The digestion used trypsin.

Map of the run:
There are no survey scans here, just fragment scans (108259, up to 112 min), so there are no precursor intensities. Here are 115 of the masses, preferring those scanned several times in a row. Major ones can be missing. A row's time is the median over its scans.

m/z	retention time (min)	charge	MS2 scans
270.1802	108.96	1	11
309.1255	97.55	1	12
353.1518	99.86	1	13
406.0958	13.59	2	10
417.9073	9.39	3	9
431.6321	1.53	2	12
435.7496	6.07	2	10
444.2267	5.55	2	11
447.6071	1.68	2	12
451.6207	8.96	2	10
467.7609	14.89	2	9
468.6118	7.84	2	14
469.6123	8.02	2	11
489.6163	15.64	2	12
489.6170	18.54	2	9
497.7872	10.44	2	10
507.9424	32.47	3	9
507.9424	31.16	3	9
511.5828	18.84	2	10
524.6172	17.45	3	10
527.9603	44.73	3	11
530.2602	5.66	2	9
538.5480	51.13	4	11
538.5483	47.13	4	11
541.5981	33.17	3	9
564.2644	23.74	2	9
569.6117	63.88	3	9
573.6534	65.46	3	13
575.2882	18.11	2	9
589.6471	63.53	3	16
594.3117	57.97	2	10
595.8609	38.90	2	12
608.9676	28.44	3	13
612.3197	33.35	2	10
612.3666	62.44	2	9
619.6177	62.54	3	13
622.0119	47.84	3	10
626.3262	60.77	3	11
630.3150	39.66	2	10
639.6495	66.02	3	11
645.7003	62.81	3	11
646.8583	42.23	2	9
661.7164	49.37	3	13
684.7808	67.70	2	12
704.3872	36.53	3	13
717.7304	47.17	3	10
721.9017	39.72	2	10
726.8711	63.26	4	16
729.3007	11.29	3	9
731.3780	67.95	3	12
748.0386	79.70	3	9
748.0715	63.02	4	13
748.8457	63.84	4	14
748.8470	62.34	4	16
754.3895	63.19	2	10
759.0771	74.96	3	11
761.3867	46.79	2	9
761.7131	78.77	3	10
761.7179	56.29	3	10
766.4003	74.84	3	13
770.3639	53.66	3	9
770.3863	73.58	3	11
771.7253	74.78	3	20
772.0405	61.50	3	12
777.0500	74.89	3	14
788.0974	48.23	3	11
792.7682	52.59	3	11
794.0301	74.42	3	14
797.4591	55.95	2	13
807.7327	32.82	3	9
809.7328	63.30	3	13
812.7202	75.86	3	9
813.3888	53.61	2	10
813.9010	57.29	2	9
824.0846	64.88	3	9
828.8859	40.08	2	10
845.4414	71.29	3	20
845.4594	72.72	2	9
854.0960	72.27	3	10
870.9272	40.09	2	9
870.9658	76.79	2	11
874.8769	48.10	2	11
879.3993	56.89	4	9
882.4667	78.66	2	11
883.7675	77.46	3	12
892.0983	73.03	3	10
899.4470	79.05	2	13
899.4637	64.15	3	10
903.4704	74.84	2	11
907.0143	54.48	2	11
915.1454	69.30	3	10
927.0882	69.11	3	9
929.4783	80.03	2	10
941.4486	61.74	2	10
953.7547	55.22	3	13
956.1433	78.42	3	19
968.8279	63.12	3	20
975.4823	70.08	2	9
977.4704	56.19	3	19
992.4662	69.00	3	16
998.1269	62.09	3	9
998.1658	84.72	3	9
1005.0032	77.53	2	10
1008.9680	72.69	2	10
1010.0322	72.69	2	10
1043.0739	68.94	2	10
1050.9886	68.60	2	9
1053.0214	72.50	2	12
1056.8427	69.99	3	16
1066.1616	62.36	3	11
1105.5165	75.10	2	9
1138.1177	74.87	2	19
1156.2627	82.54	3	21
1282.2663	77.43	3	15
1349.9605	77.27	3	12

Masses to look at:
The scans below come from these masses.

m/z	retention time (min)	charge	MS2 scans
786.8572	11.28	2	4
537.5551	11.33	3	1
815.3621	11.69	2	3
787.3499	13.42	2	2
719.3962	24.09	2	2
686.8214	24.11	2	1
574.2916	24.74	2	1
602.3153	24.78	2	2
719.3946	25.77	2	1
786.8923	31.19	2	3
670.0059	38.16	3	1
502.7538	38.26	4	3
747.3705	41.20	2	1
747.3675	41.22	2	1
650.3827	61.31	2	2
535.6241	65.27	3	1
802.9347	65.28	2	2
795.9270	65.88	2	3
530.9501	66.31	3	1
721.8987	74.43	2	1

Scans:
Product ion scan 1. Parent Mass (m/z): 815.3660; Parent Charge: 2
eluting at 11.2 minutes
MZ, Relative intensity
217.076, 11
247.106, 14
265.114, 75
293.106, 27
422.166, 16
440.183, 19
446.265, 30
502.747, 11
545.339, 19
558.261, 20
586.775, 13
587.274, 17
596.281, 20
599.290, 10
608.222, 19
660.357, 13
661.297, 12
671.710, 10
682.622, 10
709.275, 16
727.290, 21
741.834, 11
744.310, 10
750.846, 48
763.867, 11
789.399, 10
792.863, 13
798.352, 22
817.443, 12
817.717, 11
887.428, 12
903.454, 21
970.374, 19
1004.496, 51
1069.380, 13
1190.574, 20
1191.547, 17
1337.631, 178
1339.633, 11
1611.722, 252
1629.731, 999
Peak identities:
446.27: y3 +NK(cam)K
545.34: y4 +V
660.36: y5 +D
789.40: y6 +E
903.45: y7 +N
1004.50: y8 +T
502.75: y8^2
1190.57: y10 +GE
1337.63: y11 +F
750.85: y12^2 +Y
440.18: b3 +EYF
727.29: b6 +GET
970.37: b8 +NE
558.26: y9-18^2
586.78: y10-18^2
587.27: y10-17^2
741.83: y12-18^2
422.17: b3-18
709.28: b6-18
265.11: a2
1629.73: precursor
Best match: EYFGETNEDVNK(cam)K 70%

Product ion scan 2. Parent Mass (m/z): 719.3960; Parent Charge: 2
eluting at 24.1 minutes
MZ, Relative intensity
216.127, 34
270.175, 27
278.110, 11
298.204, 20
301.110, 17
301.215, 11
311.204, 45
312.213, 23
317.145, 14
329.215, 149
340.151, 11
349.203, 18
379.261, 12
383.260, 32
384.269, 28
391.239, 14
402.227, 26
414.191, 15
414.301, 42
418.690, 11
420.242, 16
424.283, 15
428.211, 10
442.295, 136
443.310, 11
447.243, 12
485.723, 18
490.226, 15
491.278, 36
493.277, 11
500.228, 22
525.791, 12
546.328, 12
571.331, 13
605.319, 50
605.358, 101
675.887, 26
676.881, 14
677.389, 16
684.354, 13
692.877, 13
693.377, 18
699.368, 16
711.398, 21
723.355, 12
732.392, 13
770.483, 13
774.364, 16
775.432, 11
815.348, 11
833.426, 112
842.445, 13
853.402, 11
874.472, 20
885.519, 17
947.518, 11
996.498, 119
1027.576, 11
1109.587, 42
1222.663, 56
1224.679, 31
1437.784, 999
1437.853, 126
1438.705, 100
Peak identities:
349.20: y3 +TTK
420.24: y4 +A
491.28: y5 +A
605.32: y6 +N
833.43: y8 +LD
996.50: y9 +Y
1109.59: y10 +I
1222.66: y11 +L
675.89: y12^2 +K
329.22: b3 +SKL
442.30: b4 +I
605.36: b5 +Y
947.52: b8 +LDN
402.23: y4-18
311.20: b3-18
424.28: b4-18
414.30: a4
1437.78: precursor
301.11: int(DNA)
Best match: SKLIYLDNAATTK 99%

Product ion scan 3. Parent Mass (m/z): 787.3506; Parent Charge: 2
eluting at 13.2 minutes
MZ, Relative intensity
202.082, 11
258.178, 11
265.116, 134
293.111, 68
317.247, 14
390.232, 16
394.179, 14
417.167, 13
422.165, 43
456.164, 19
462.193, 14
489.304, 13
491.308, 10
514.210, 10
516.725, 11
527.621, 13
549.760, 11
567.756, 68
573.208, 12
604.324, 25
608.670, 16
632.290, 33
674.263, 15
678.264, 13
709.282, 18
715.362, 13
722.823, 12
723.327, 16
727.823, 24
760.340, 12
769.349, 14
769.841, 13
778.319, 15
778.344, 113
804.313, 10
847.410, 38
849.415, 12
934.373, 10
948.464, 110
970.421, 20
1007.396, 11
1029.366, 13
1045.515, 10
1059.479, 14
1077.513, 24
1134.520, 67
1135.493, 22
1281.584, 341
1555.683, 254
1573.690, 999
Peak identities:
390.23: y3 +N(deam)KK
489.30: y4 +V
604.32: y5 +D
847.41: y7 +NE
948.46: y8 +T
1077.51: y9 +E
1134.52: y10 +G
567.76: y10^2
1281.58: y11 +F
722.82: y12^2 +Y
293.11: b2 +EY
258.18: y2-17
715.36: y6-18
1059.48: y9-18
632.29: y11-18^2
422.17: b3-18
709.28: b6-18
265.12: a2
778.34: precursor-18^2
1573.69: precursor
723.33: y12^2 isotope
Best match: EYFGETNEDVN(deam)KK 80%

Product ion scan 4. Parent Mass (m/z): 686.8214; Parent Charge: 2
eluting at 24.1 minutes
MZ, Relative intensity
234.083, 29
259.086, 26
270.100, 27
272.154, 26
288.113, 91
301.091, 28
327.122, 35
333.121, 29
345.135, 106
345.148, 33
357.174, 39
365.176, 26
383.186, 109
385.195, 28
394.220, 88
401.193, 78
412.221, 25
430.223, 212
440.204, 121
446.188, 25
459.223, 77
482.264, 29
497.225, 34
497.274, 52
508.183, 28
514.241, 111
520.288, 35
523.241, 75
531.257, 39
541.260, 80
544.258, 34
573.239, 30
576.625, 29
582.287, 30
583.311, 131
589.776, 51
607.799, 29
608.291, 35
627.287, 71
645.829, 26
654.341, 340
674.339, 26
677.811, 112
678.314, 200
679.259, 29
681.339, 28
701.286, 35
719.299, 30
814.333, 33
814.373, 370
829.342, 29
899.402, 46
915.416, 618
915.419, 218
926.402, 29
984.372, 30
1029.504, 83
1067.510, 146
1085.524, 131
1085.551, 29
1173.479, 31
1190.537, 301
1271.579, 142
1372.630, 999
Peak identities:
583.31: y5
654.34: y6 +A
814.37: y7 +C(cam)
915.42: y8 +T
1085.52: y10 +GL
607.80: y11^2 +E
1271.58: y12 +G
288.11: b3 +TGE
345.14: b4 +G
719.30: b7 +LTC(cam)
1067.51: y10-18
627.29: y12-18^2
327.12: b4-18
440.20: b5-18
541.26: b6-18
701.29: b7-18
677.81: precursor-18^2
678.31: precursor-17^2
1372.63: precursor
333.12: int(TC(cam)A)
357.17: int(GEGL)
Best match: TGEGLTC(cam)ASTFTK 99%

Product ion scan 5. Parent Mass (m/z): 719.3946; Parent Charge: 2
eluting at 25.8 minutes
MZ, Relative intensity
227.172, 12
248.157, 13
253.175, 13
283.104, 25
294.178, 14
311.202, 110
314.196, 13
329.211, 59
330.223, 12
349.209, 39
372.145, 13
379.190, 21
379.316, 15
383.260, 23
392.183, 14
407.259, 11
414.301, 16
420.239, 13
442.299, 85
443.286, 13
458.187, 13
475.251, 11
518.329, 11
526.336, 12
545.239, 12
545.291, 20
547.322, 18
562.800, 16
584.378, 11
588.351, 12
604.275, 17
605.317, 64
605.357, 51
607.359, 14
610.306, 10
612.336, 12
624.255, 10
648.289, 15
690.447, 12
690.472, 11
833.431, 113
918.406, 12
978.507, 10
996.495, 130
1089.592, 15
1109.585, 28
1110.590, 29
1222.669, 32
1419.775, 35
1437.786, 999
Same precursor as scan 2, but 2 min later. Recurring here: that scan's b5, y3, y4, y6, y8, y9, y10 and y11.
Peak identities:
248.16: y2 +TK
349.21: y3 +T
420.24: y4 +A
605.32: y6 +NA
833.43: y8 +LD
996.50: y9 +Y
1109.59: y10 +I
1222.67: y11 +L
329.21: b3 +SKL
442.30: b4 +I
605.36: b5 +Y
1089.59: b10
545.29: b10^2
978.51: y9-18
311.20: b3-18
588.35: b5-17
414.30: a4
1437.79: precursor
518.33: int(KLIY)
1110.59: y10 isotope
Best match: SKLIYLDNAATTK 99%

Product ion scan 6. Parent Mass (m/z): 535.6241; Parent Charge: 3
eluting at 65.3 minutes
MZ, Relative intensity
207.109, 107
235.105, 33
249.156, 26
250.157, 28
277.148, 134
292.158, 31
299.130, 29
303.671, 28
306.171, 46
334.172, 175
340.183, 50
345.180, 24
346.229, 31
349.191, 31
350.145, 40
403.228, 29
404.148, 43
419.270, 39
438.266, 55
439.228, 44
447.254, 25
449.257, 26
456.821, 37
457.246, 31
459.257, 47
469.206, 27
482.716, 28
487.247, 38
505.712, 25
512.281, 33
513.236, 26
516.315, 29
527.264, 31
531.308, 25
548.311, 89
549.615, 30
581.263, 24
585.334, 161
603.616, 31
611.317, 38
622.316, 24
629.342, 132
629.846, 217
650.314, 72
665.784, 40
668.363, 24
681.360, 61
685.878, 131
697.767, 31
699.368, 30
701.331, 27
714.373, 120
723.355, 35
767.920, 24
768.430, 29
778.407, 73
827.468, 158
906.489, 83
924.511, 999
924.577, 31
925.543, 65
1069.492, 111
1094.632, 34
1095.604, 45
Peak identities: none
Best match: no reliable match

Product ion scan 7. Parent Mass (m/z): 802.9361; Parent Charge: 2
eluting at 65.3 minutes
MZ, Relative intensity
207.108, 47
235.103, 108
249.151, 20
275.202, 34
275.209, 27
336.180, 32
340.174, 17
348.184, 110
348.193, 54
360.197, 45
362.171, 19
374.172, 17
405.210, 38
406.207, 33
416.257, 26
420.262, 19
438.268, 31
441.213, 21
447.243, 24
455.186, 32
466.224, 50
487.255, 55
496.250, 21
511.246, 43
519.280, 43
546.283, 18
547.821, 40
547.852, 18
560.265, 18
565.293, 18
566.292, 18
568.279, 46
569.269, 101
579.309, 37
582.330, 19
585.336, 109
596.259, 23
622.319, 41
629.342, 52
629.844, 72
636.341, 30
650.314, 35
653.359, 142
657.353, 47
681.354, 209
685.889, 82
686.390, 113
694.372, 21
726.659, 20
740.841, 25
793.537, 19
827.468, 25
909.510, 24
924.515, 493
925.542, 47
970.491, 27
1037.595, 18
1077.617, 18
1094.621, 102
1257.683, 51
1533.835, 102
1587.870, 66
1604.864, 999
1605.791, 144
Peak identities: none
Best match: unidentified

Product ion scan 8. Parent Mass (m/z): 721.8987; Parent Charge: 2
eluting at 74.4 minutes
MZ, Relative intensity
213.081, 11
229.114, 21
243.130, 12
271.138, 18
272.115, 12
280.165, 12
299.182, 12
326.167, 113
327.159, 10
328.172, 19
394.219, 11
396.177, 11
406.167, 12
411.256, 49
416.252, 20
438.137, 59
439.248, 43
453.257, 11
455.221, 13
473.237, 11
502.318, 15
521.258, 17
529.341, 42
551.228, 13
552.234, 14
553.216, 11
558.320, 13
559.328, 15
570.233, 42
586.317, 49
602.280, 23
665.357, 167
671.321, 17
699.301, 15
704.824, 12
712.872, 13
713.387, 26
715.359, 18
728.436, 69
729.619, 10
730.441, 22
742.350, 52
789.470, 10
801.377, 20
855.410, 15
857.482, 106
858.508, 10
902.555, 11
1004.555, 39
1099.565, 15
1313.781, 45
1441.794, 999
Peak identities:
416.25: y4
529.34: y5 +I
728.44: y7 +AQ
857.48: y8 +E
1004.56: y9 +F
559.33: y10^2 +I
665.36: y12^2 +PD
326.17: b3 +LPD
439.25: b4 +I
586.32: b5 +F
715.36: b6 +E
411.26: a4
558.32: a5
713.39: precursor-17^2
473.24: int(PDIF)
602.28: int(PDIFE)
Best match: LPDIFEAQIAGLR 99%

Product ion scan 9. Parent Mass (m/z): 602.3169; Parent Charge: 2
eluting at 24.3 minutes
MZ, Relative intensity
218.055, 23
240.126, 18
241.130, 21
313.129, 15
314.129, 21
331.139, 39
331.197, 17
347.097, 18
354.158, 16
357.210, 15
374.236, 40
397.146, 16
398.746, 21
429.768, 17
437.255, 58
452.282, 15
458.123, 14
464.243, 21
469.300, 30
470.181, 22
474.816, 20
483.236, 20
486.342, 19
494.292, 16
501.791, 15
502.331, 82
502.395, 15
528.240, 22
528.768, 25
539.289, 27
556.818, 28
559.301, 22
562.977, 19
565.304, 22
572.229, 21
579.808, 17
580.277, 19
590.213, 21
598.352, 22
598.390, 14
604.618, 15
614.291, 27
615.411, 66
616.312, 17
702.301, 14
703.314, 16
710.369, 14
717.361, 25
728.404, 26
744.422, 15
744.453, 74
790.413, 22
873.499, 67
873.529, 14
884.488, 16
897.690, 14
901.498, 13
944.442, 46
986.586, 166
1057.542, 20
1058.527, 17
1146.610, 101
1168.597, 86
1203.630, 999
Peak identities:
374.24: y3 +NLK
502.33: y4 +K
615.41: y5 +L
744.45: y6 +E
873.50: y7 +E
437.26: y7^2
986.59: y8 +L
1146.61: y9 +C(cam)
218.06: b2 +GC(cam)
331.14: b3 +L
702.30: b6 +EEL
944.44: b8 +KN
1057.54: b9 +L
357.21: y3-17
598.39: y5-17
565.30: y9-17^2
313.13: b3-18
1203.63: precursor
Best match: GC(cam)LEELKNLK 99%

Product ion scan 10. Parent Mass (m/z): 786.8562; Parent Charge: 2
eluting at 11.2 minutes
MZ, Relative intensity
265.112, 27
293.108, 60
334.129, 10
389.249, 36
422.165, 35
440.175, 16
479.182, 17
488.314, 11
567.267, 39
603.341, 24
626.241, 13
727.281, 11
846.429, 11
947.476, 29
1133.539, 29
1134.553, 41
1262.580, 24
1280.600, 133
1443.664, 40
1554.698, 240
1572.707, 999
Peak identities:
389.25: y3 +NKK
488.31: y4 +V
603.34: y5 +D
846.43: y7 +NE
947.48: y8 +T
1133.54: y10 +GE
567.27: y10^2
1280.60: y11 +F
1443.66: y12 +Y
293.11: b2 +EY
440.18: b3 +F
626.24: b5 +GE
727.28: b6 +T
1262.58: y11-18
422.17: b3-18
479.18: b4-18
265.11: a2
1572.71: precursor
Best match: EYFGETNEDVNKK 99%

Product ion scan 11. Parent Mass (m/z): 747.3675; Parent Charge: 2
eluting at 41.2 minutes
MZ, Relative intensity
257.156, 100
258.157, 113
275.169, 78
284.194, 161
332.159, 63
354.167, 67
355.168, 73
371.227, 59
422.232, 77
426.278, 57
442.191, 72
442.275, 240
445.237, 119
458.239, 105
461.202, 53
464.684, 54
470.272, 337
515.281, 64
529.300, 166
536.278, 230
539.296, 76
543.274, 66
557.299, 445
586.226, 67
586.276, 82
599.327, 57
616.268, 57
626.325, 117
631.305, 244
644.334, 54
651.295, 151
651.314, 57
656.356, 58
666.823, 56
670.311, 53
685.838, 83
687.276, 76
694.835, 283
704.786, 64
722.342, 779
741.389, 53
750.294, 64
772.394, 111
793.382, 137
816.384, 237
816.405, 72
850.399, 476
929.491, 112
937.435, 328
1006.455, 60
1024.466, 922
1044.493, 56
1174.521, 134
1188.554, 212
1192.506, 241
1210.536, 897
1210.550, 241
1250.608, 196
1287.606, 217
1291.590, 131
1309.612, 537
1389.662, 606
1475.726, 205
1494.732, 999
Peak identities:
275.17: y2 +QK
422.23: y3 +F
536.28: y4 +N
651.31: y5 +D
722.34: y6 +A
793.38: y7 +A
850.40: y8 +G
937.44: y9 +S
1024.47: y10 +S
1210.55: y11 +W
1309.61: y12 +V
284.19: b3 +LAV
470.27: b4 +W
557.30: b5 +S
644.33: b6 +S
772.39: b8 +GA
1006.46: y10-18
1192.51: y11-18
1291.59: y12-18
539.30: b5-18
626.33: b6-18
442.28: a4
Best match: LAVWSSGAADNFQK 99%

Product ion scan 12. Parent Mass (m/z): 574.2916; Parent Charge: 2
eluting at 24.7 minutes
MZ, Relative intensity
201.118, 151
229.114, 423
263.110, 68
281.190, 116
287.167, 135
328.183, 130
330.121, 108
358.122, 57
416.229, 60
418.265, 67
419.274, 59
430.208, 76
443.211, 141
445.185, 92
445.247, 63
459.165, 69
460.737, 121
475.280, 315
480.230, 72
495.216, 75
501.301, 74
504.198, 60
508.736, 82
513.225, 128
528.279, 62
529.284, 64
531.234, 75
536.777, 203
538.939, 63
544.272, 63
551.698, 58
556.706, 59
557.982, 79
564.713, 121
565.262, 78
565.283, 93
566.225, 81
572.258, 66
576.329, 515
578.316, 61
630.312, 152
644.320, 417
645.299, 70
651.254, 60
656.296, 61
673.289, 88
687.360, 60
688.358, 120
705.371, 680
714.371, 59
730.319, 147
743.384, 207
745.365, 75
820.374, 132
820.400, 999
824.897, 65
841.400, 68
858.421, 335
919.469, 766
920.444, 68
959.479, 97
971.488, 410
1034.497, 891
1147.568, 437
Peak identities:
418.27: y4
475.28: y5 +G
576.33: y6 +T
705.37: y7 +E
820.40: y8 +D
919.47: y9 +V
1034.50: y10 +D
229.11: b2 +ID
328.18: b3 +V
443.21: b4 +D
572.26: b5 +E
673.29: b6 +T
730.32: b7 +G
858.42: b8 +K
971.49: b9 +I
536.78: b10^2 +T
687.36: y7-18
688.36: y7-17
508.74: y10-18^2
841.40: b8-17
201.12: a2
565.28: precursor-18^2
Best match: IDVDETGKITG 99%

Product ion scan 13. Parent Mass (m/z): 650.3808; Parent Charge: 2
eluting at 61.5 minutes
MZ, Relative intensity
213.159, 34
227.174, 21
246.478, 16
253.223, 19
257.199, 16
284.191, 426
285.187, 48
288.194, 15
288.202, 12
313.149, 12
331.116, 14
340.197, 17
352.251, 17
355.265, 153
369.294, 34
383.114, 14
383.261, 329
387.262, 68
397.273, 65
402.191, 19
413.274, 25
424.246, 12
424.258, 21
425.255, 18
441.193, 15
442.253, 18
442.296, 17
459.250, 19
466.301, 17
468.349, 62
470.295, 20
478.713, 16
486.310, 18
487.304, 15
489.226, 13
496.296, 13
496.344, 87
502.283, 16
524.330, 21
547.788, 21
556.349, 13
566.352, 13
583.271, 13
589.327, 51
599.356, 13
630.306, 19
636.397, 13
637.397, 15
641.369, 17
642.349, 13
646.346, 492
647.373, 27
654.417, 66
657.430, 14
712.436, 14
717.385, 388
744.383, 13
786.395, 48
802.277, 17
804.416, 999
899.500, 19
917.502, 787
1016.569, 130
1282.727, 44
Peak identities:
288.20: y2 +LR
387.26: y3 +V
589.33: y5 +SD
646.35: y6 +G
717.39: y7 +A
804.42: y8 +S
917.50: y9 +I
459.25: y9^2
1016.57: y10 +V
284.19: b3 +GLL
383.26: b4 +V
496.34: b5 +I
654.42: b7 +SA
786.40: y8-18
899.50: y9-18
636.40: b7-18
355.27: a4
468.35: a5
641.37: precursor-18^2
213.16: int(LV)
227.17: int(LL)
413.27: int(LVIS)
Best match: GLLVISAGSDVLR 99%

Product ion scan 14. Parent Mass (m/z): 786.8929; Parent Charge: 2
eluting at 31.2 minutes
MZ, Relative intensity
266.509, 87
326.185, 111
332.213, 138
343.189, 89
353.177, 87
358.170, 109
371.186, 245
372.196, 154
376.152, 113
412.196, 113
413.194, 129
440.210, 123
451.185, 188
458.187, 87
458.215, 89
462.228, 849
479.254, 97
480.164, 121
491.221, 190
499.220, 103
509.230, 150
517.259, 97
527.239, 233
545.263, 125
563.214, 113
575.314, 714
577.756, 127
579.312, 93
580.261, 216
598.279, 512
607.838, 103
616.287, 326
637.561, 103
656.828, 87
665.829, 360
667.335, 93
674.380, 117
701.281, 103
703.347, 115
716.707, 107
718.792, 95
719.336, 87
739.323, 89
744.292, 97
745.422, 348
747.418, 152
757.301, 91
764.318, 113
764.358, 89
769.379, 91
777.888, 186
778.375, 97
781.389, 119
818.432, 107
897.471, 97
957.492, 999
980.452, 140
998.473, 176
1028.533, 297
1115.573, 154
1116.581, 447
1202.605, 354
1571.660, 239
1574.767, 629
Peak identities:
462.23: y4
575.31: y5 +I
674.38: y6 +V
745.42: y7 +A
957.49: y9 +PD
479.25: y9^2
1028.53: y10 +A
1115.57: y11 +S
1202.61: y12 +S
665.83: y13^2 +Q
371.19: b3 +ELQ
545.26: b5 +SS
616.29: b6 +A
998.47: b10
656.83: y13-18^2
353.18: b3-18
440.21: b4-18
527.24: b5-18
598.28: b6-18
980.45: b10-18
517.26: a5
777.89: precursor-18^2
778.38: precursor-17^2
Best match: ELQSSAPDAVITEGR 99%

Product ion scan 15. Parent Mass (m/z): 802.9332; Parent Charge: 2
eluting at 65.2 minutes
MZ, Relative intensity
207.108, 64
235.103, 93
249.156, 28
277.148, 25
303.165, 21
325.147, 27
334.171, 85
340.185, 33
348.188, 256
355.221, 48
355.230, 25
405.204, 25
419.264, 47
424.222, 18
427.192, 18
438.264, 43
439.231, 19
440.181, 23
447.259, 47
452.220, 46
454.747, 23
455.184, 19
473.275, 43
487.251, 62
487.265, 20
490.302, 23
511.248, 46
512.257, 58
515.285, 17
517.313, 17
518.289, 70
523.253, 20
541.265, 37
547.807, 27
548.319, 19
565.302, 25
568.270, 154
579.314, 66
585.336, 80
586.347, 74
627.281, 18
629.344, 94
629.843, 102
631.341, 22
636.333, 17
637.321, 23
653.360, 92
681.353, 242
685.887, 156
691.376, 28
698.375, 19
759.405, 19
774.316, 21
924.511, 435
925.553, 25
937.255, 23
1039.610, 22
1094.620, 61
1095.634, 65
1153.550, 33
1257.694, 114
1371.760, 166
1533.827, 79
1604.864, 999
Peak identities: none
Best match: no confident match

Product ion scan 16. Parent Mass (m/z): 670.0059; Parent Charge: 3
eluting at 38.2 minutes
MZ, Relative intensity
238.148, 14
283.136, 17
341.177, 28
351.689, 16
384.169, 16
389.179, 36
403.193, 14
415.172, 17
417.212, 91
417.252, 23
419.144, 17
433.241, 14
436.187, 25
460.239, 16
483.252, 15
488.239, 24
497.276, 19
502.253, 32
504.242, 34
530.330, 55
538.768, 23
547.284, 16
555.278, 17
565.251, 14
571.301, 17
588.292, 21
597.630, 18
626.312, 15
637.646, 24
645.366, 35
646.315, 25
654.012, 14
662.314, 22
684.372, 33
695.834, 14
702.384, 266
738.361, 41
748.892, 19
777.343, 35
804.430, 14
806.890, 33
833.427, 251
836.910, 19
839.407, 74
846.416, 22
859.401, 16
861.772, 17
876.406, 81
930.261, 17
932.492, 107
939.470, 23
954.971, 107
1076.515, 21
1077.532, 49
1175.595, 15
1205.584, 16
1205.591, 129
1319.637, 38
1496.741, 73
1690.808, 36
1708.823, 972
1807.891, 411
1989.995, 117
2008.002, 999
Peak identities:
417.25: y3 +NKR
530.33: y4 +L
645.37: y5 +D
702.38: y6 +G
351.69: y6^2
833.43: y7 +M
417.21: y7^2
932.49: y8 +V
1205.59: y11 +TGD
1496.74: y13 +KY
1708.82: y15 +PD
1807.89: y16 +V
954.97: y17^2 +T
1076.52: b10
538.77: b10^2
1175.60: b11 +V
588.29: b11^2
684.37: y6-18
1690.81: y15-18
846.42: y15-17^2
2008.00: precursor
504.24: int(PDKY)
662.31: int(PDKYTG)
Best match: VTVPDKYTGDVMGDLNKR 99%

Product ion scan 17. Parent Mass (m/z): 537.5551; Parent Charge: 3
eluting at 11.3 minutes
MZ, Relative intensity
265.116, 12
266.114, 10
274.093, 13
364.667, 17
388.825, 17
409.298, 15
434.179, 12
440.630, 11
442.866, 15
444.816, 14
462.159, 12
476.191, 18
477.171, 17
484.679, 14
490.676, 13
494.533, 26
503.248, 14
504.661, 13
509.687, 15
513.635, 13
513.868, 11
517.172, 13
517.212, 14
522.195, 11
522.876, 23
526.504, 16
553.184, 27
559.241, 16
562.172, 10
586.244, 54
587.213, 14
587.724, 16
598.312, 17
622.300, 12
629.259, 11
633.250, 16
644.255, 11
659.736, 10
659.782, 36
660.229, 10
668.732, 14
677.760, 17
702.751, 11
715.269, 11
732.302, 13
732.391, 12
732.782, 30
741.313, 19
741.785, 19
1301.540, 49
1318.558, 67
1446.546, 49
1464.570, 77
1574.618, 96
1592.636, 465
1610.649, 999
Peak identities:
732.39: y6
586.24: y10^2
1318.56: y11 +F
659.78: y11^2
741.31: y12^2 +Y
1464.57: b12
732.78: b12^2
1301.54: y11-17
732.30: y12-18^2
1446.55: b12-18
265.12: a2
Best match: EYFGETNEDVNKK with a calcium ion in place of two protons (+37.947 Da); the site is not settled 40%

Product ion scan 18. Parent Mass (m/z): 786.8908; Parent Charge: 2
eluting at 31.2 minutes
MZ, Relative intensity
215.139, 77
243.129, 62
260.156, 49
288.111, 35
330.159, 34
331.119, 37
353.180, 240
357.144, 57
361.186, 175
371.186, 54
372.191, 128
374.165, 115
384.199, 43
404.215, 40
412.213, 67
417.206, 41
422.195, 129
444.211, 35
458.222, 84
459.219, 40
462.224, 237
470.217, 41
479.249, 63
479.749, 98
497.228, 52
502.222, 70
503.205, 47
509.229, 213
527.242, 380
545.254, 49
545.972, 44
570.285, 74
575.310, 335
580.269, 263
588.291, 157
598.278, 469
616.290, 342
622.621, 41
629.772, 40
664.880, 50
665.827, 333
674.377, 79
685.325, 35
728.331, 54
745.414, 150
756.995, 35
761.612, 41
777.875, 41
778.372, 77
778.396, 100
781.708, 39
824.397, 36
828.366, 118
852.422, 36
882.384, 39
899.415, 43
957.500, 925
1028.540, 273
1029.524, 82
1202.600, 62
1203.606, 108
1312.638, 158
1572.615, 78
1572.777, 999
Same precursor as scan 14 and at about the same time. Shared peaks include that scan's y5, y6, y7, y9, y9^2, y10, y12 and y13^2.
Peak identities:
361.19: y3 +EGR
462.22: y4 +T
575.31: y5 +I
674.38: y6 +V
745.41: y7 +A
957.50: y9 +PD
479.25: y9^2
1028.54: y10 +A
1202.60: y12 +SS
665.83: y13^2 +Q
243.13: b2 +EL
371.19: b3 +Q
458.22: b4 +S
545.25: b5 +S
616.29: b6 +A
828.37: b8 +PD
899.42: b9 +A
444.21: y4-18
1312.64: y13-18
353.18: b3-18
527.24: b5-18
598.28: b6-18
882.38: b9-17
215.14: a2
588.29: a6
777.88: precursor-18^2
778.37: precursor-17^2
1572.78: precursor
374.17: int(QSSA)
Best match: ELQSSAPDAVITEGR 99%

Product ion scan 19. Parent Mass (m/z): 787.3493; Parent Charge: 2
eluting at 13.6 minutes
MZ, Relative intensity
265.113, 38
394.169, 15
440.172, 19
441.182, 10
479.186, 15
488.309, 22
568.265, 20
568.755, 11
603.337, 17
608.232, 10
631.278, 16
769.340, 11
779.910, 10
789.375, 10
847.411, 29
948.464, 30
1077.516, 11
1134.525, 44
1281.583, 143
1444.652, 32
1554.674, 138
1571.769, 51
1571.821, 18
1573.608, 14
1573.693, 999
Relative to scan 10, this peptide measures about 0.99 Da heavier. Shared peaks include scan 10's y5. Moved by the same mass: scan 10's y7 to 847.41, y8 to 948.46, y10 to 1134.53, y11 to 1281.58, y12 to 1444.65.
Peak identities:
603.34: y5
847.41: y7 +N(deam)E
948.46: y8 +T
1077.52: y9 +E
1134.53: y10 +G
1281.58: y11 +F
1444.65: y12 +Y
479.19: b4-18
608.23: b5-18
1573.69: precursor
Best match: EYFGETN(deam)EDVNKK 95%

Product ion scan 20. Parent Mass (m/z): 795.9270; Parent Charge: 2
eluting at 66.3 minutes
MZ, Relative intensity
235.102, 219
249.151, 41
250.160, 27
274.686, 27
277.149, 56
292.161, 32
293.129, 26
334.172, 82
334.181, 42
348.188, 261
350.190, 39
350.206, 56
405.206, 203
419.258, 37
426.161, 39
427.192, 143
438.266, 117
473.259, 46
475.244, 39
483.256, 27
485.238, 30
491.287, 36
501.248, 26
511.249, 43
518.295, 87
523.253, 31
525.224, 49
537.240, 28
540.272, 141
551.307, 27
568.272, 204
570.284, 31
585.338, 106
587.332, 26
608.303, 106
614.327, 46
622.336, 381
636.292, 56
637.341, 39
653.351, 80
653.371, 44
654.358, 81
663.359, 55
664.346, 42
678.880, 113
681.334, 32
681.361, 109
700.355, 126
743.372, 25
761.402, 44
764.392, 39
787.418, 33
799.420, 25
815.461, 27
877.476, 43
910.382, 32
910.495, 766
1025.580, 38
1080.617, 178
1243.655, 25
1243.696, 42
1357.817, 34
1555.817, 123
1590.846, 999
Peak identities:
438.27: y3 +YKK
585.34: y4 +F
700.36: y5 +D
910.50: y7 +PL
1080.62: y9 +GL
1243.66: y10 +Y
622.34: y10^2
678.88: y11^2 +L
235.10: b2 +AY
348.19: b3 +L
511.25: b4 +Y
568.27: b5 +G
681.36: b6 +L
663.36: b6-18
483.26: a4
787.42: precursor-17^2
1590.85: precursor
292.16: int(YK)
334.17: int(LYG)
426.16: int(DFY)
764.39: int(PLDFYK)
Best match: AYLYGLPLDFYKK 99%

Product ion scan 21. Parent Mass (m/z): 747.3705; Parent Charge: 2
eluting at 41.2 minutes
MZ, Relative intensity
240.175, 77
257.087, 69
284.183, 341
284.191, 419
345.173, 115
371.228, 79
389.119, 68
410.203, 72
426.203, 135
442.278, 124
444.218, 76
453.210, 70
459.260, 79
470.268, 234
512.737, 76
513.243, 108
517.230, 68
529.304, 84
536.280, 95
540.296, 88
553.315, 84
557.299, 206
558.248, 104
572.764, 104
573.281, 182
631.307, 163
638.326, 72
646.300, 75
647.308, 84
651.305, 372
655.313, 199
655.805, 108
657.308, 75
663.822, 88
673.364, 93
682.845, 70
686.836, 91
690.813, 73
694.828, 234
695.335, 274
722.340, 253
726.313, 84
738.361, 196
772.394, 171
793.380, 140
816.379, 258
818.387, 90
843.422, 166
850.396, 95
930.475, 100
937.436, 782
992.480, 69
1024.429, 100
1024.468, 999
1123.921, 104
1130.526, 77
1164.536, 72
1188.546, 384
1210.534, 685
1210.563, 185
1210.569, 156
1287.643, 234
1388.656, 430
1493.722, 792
Same precursor as scan 11 and at about the same time. Recurring here: scan 11's y4, y5, y6, y7, y8, y9, y10 and y11.
Peak identities:
536.28: y4
651.31: y5 +D
722.34: y6 +A
793.38: y7 +A
850.40: y8 +G
937.44: y9 +S
1024.47: y10 +S
512.74: y10^2
1210.56: y11 +W
655.31: y12^2 +V
690.81: y13^2 +A
284.19: b3 +LAV
470.27: b4 +W
557.30: b5 +S
772.39: b8 +SGA
843.42: b9 +A
646.30: y12-18^2
442.28: a4
738.36: precursor-18^2
1493.72: precursor
444.22: int(AVWS)
Best match: LAVWSSGAADNFQK 99%

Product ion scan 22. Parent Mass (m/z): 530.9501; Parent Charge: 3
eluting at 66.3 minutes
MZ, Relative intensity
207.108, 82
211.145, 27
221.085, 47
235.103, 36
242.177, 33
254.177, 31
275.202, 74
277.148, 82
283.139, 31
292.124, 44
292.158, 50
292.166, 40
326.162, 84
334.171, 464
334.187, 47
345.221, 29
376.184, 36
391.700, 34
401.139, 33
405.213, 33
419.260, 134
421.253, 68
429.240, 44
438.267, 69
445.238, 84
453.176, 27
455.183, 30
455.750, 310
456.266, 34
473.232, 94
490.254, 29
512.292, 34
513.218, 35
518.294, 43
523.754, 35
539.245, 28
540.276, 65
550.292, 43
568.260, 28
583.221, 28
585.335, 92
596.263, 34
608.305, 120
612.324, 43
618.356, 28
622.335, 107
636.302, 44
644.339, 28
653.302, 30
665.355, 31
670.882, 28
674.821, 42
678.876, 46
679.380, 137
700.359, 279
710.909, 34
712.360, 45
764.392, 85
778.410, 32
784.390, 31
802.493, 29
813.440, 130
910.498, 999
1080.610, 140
The same neutral mass as scan 20, in a different charge state and at about the same time. Recurring here: scan 20's b2, y3, y4, y5, y7, y9, y10^2 and y11^2.
Peak identities:
275.20: y2 +KK
438.27: y3 +Y
585.34: y4 +F
700.36: y5 +D
813.44: y6 +L
910.50: y7 +P
455.75: y7^2
512.29: y8^2 +L
1080.61: y9 +G
622.34: y10^2 +Y
678.88: y11^2 +L
235.10: b2 +AY
778.41: b7
207.11: a2
334.17: int(LYG)
376.18: int(LDF)
473.23: int(PLDF)
539.25: int(LDFY)
764.39: int(PLDFYK)
Best match: AYLYGLPLDFYKK 99%

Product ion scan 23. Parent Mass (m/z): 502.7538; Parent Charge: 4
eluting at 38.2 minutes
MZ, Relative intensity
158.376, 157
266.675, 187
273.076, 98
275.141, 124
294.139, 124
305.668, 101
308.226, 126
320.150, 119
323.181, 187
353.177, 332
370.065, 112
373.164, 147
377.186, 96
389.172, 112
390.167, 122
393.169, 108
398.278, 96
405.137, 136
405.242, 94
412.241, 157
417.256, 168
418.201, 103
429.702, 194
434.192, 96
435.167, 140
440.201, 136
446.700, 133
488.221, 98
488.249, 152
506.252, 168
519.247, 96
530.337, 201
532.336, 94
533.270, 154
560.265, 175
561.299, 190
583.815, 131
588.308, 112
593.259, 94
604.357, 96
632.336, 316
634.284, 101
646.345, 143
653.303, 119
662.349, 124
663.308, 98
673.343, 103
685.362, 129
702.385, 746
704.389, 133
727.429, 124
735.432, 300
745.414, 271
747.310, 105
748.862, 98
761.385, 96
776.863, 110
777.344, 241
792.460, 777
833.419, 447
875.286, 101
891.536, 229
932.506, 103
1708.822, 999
The same neutral mass as scan 16, in a different charge state and at about the same time. Shared peaks include that scan's y3, y4, y6, y7, y8 and y15.
Peak identities:
417.26: y3 +NKR
530.34: y4 +L
323.18: y5^2 +D
702.39: y6 +G
833.42: y7 +M
932.51: y8 +V
748.86: y13^2
1708.82: y15 +PD
588.31: b11^2
685.36: y6-17
Best match: VTVPDKYTGDVMGDLNKR 90%

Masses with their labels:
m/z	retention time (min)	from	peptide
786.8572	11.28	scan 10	EYFGETNEDVNKK
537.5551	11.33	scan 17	EYFGETNEDVNKK and a calcium ion in place of two protons (+37.947 Da), position not fixed by the fragments (only a guess)
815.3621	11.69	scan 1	EYFGETNEDVNK(cam)K (uncertain)
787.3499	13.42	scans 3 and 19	EYFGETN(deam)EDVNKK
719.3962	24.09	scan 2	SKLIYLDNAATTK
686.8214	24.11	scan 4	TGEGLTC(cam)ASTFTK
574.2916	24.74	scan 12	IDVDETGKITG
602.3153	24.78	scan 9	GC(cam)LEELKNLK
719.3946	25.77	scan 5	SKLIYLDNAATTK
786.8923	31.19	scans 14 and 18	ELQSSAPDAVITEGR
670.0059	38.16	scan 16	VTVPDKYTGDVMGDLNKR
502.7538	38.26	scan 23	VTVPDKYTGDVMGDLNKR
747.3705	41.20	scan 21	LAVWSSGAADNFQK
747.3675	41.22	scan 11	LAVWSSGAADNFQK
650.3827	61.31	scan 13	GLLVISAGSDVLR
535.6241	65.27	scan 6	unknown
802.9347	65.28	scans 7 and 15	unknown
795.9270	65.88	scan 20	AYLYGLPLDFYKK
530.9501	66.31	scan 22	AYLYGLPLDFYKK
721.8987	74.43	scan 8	LPDIFEAQIAGLR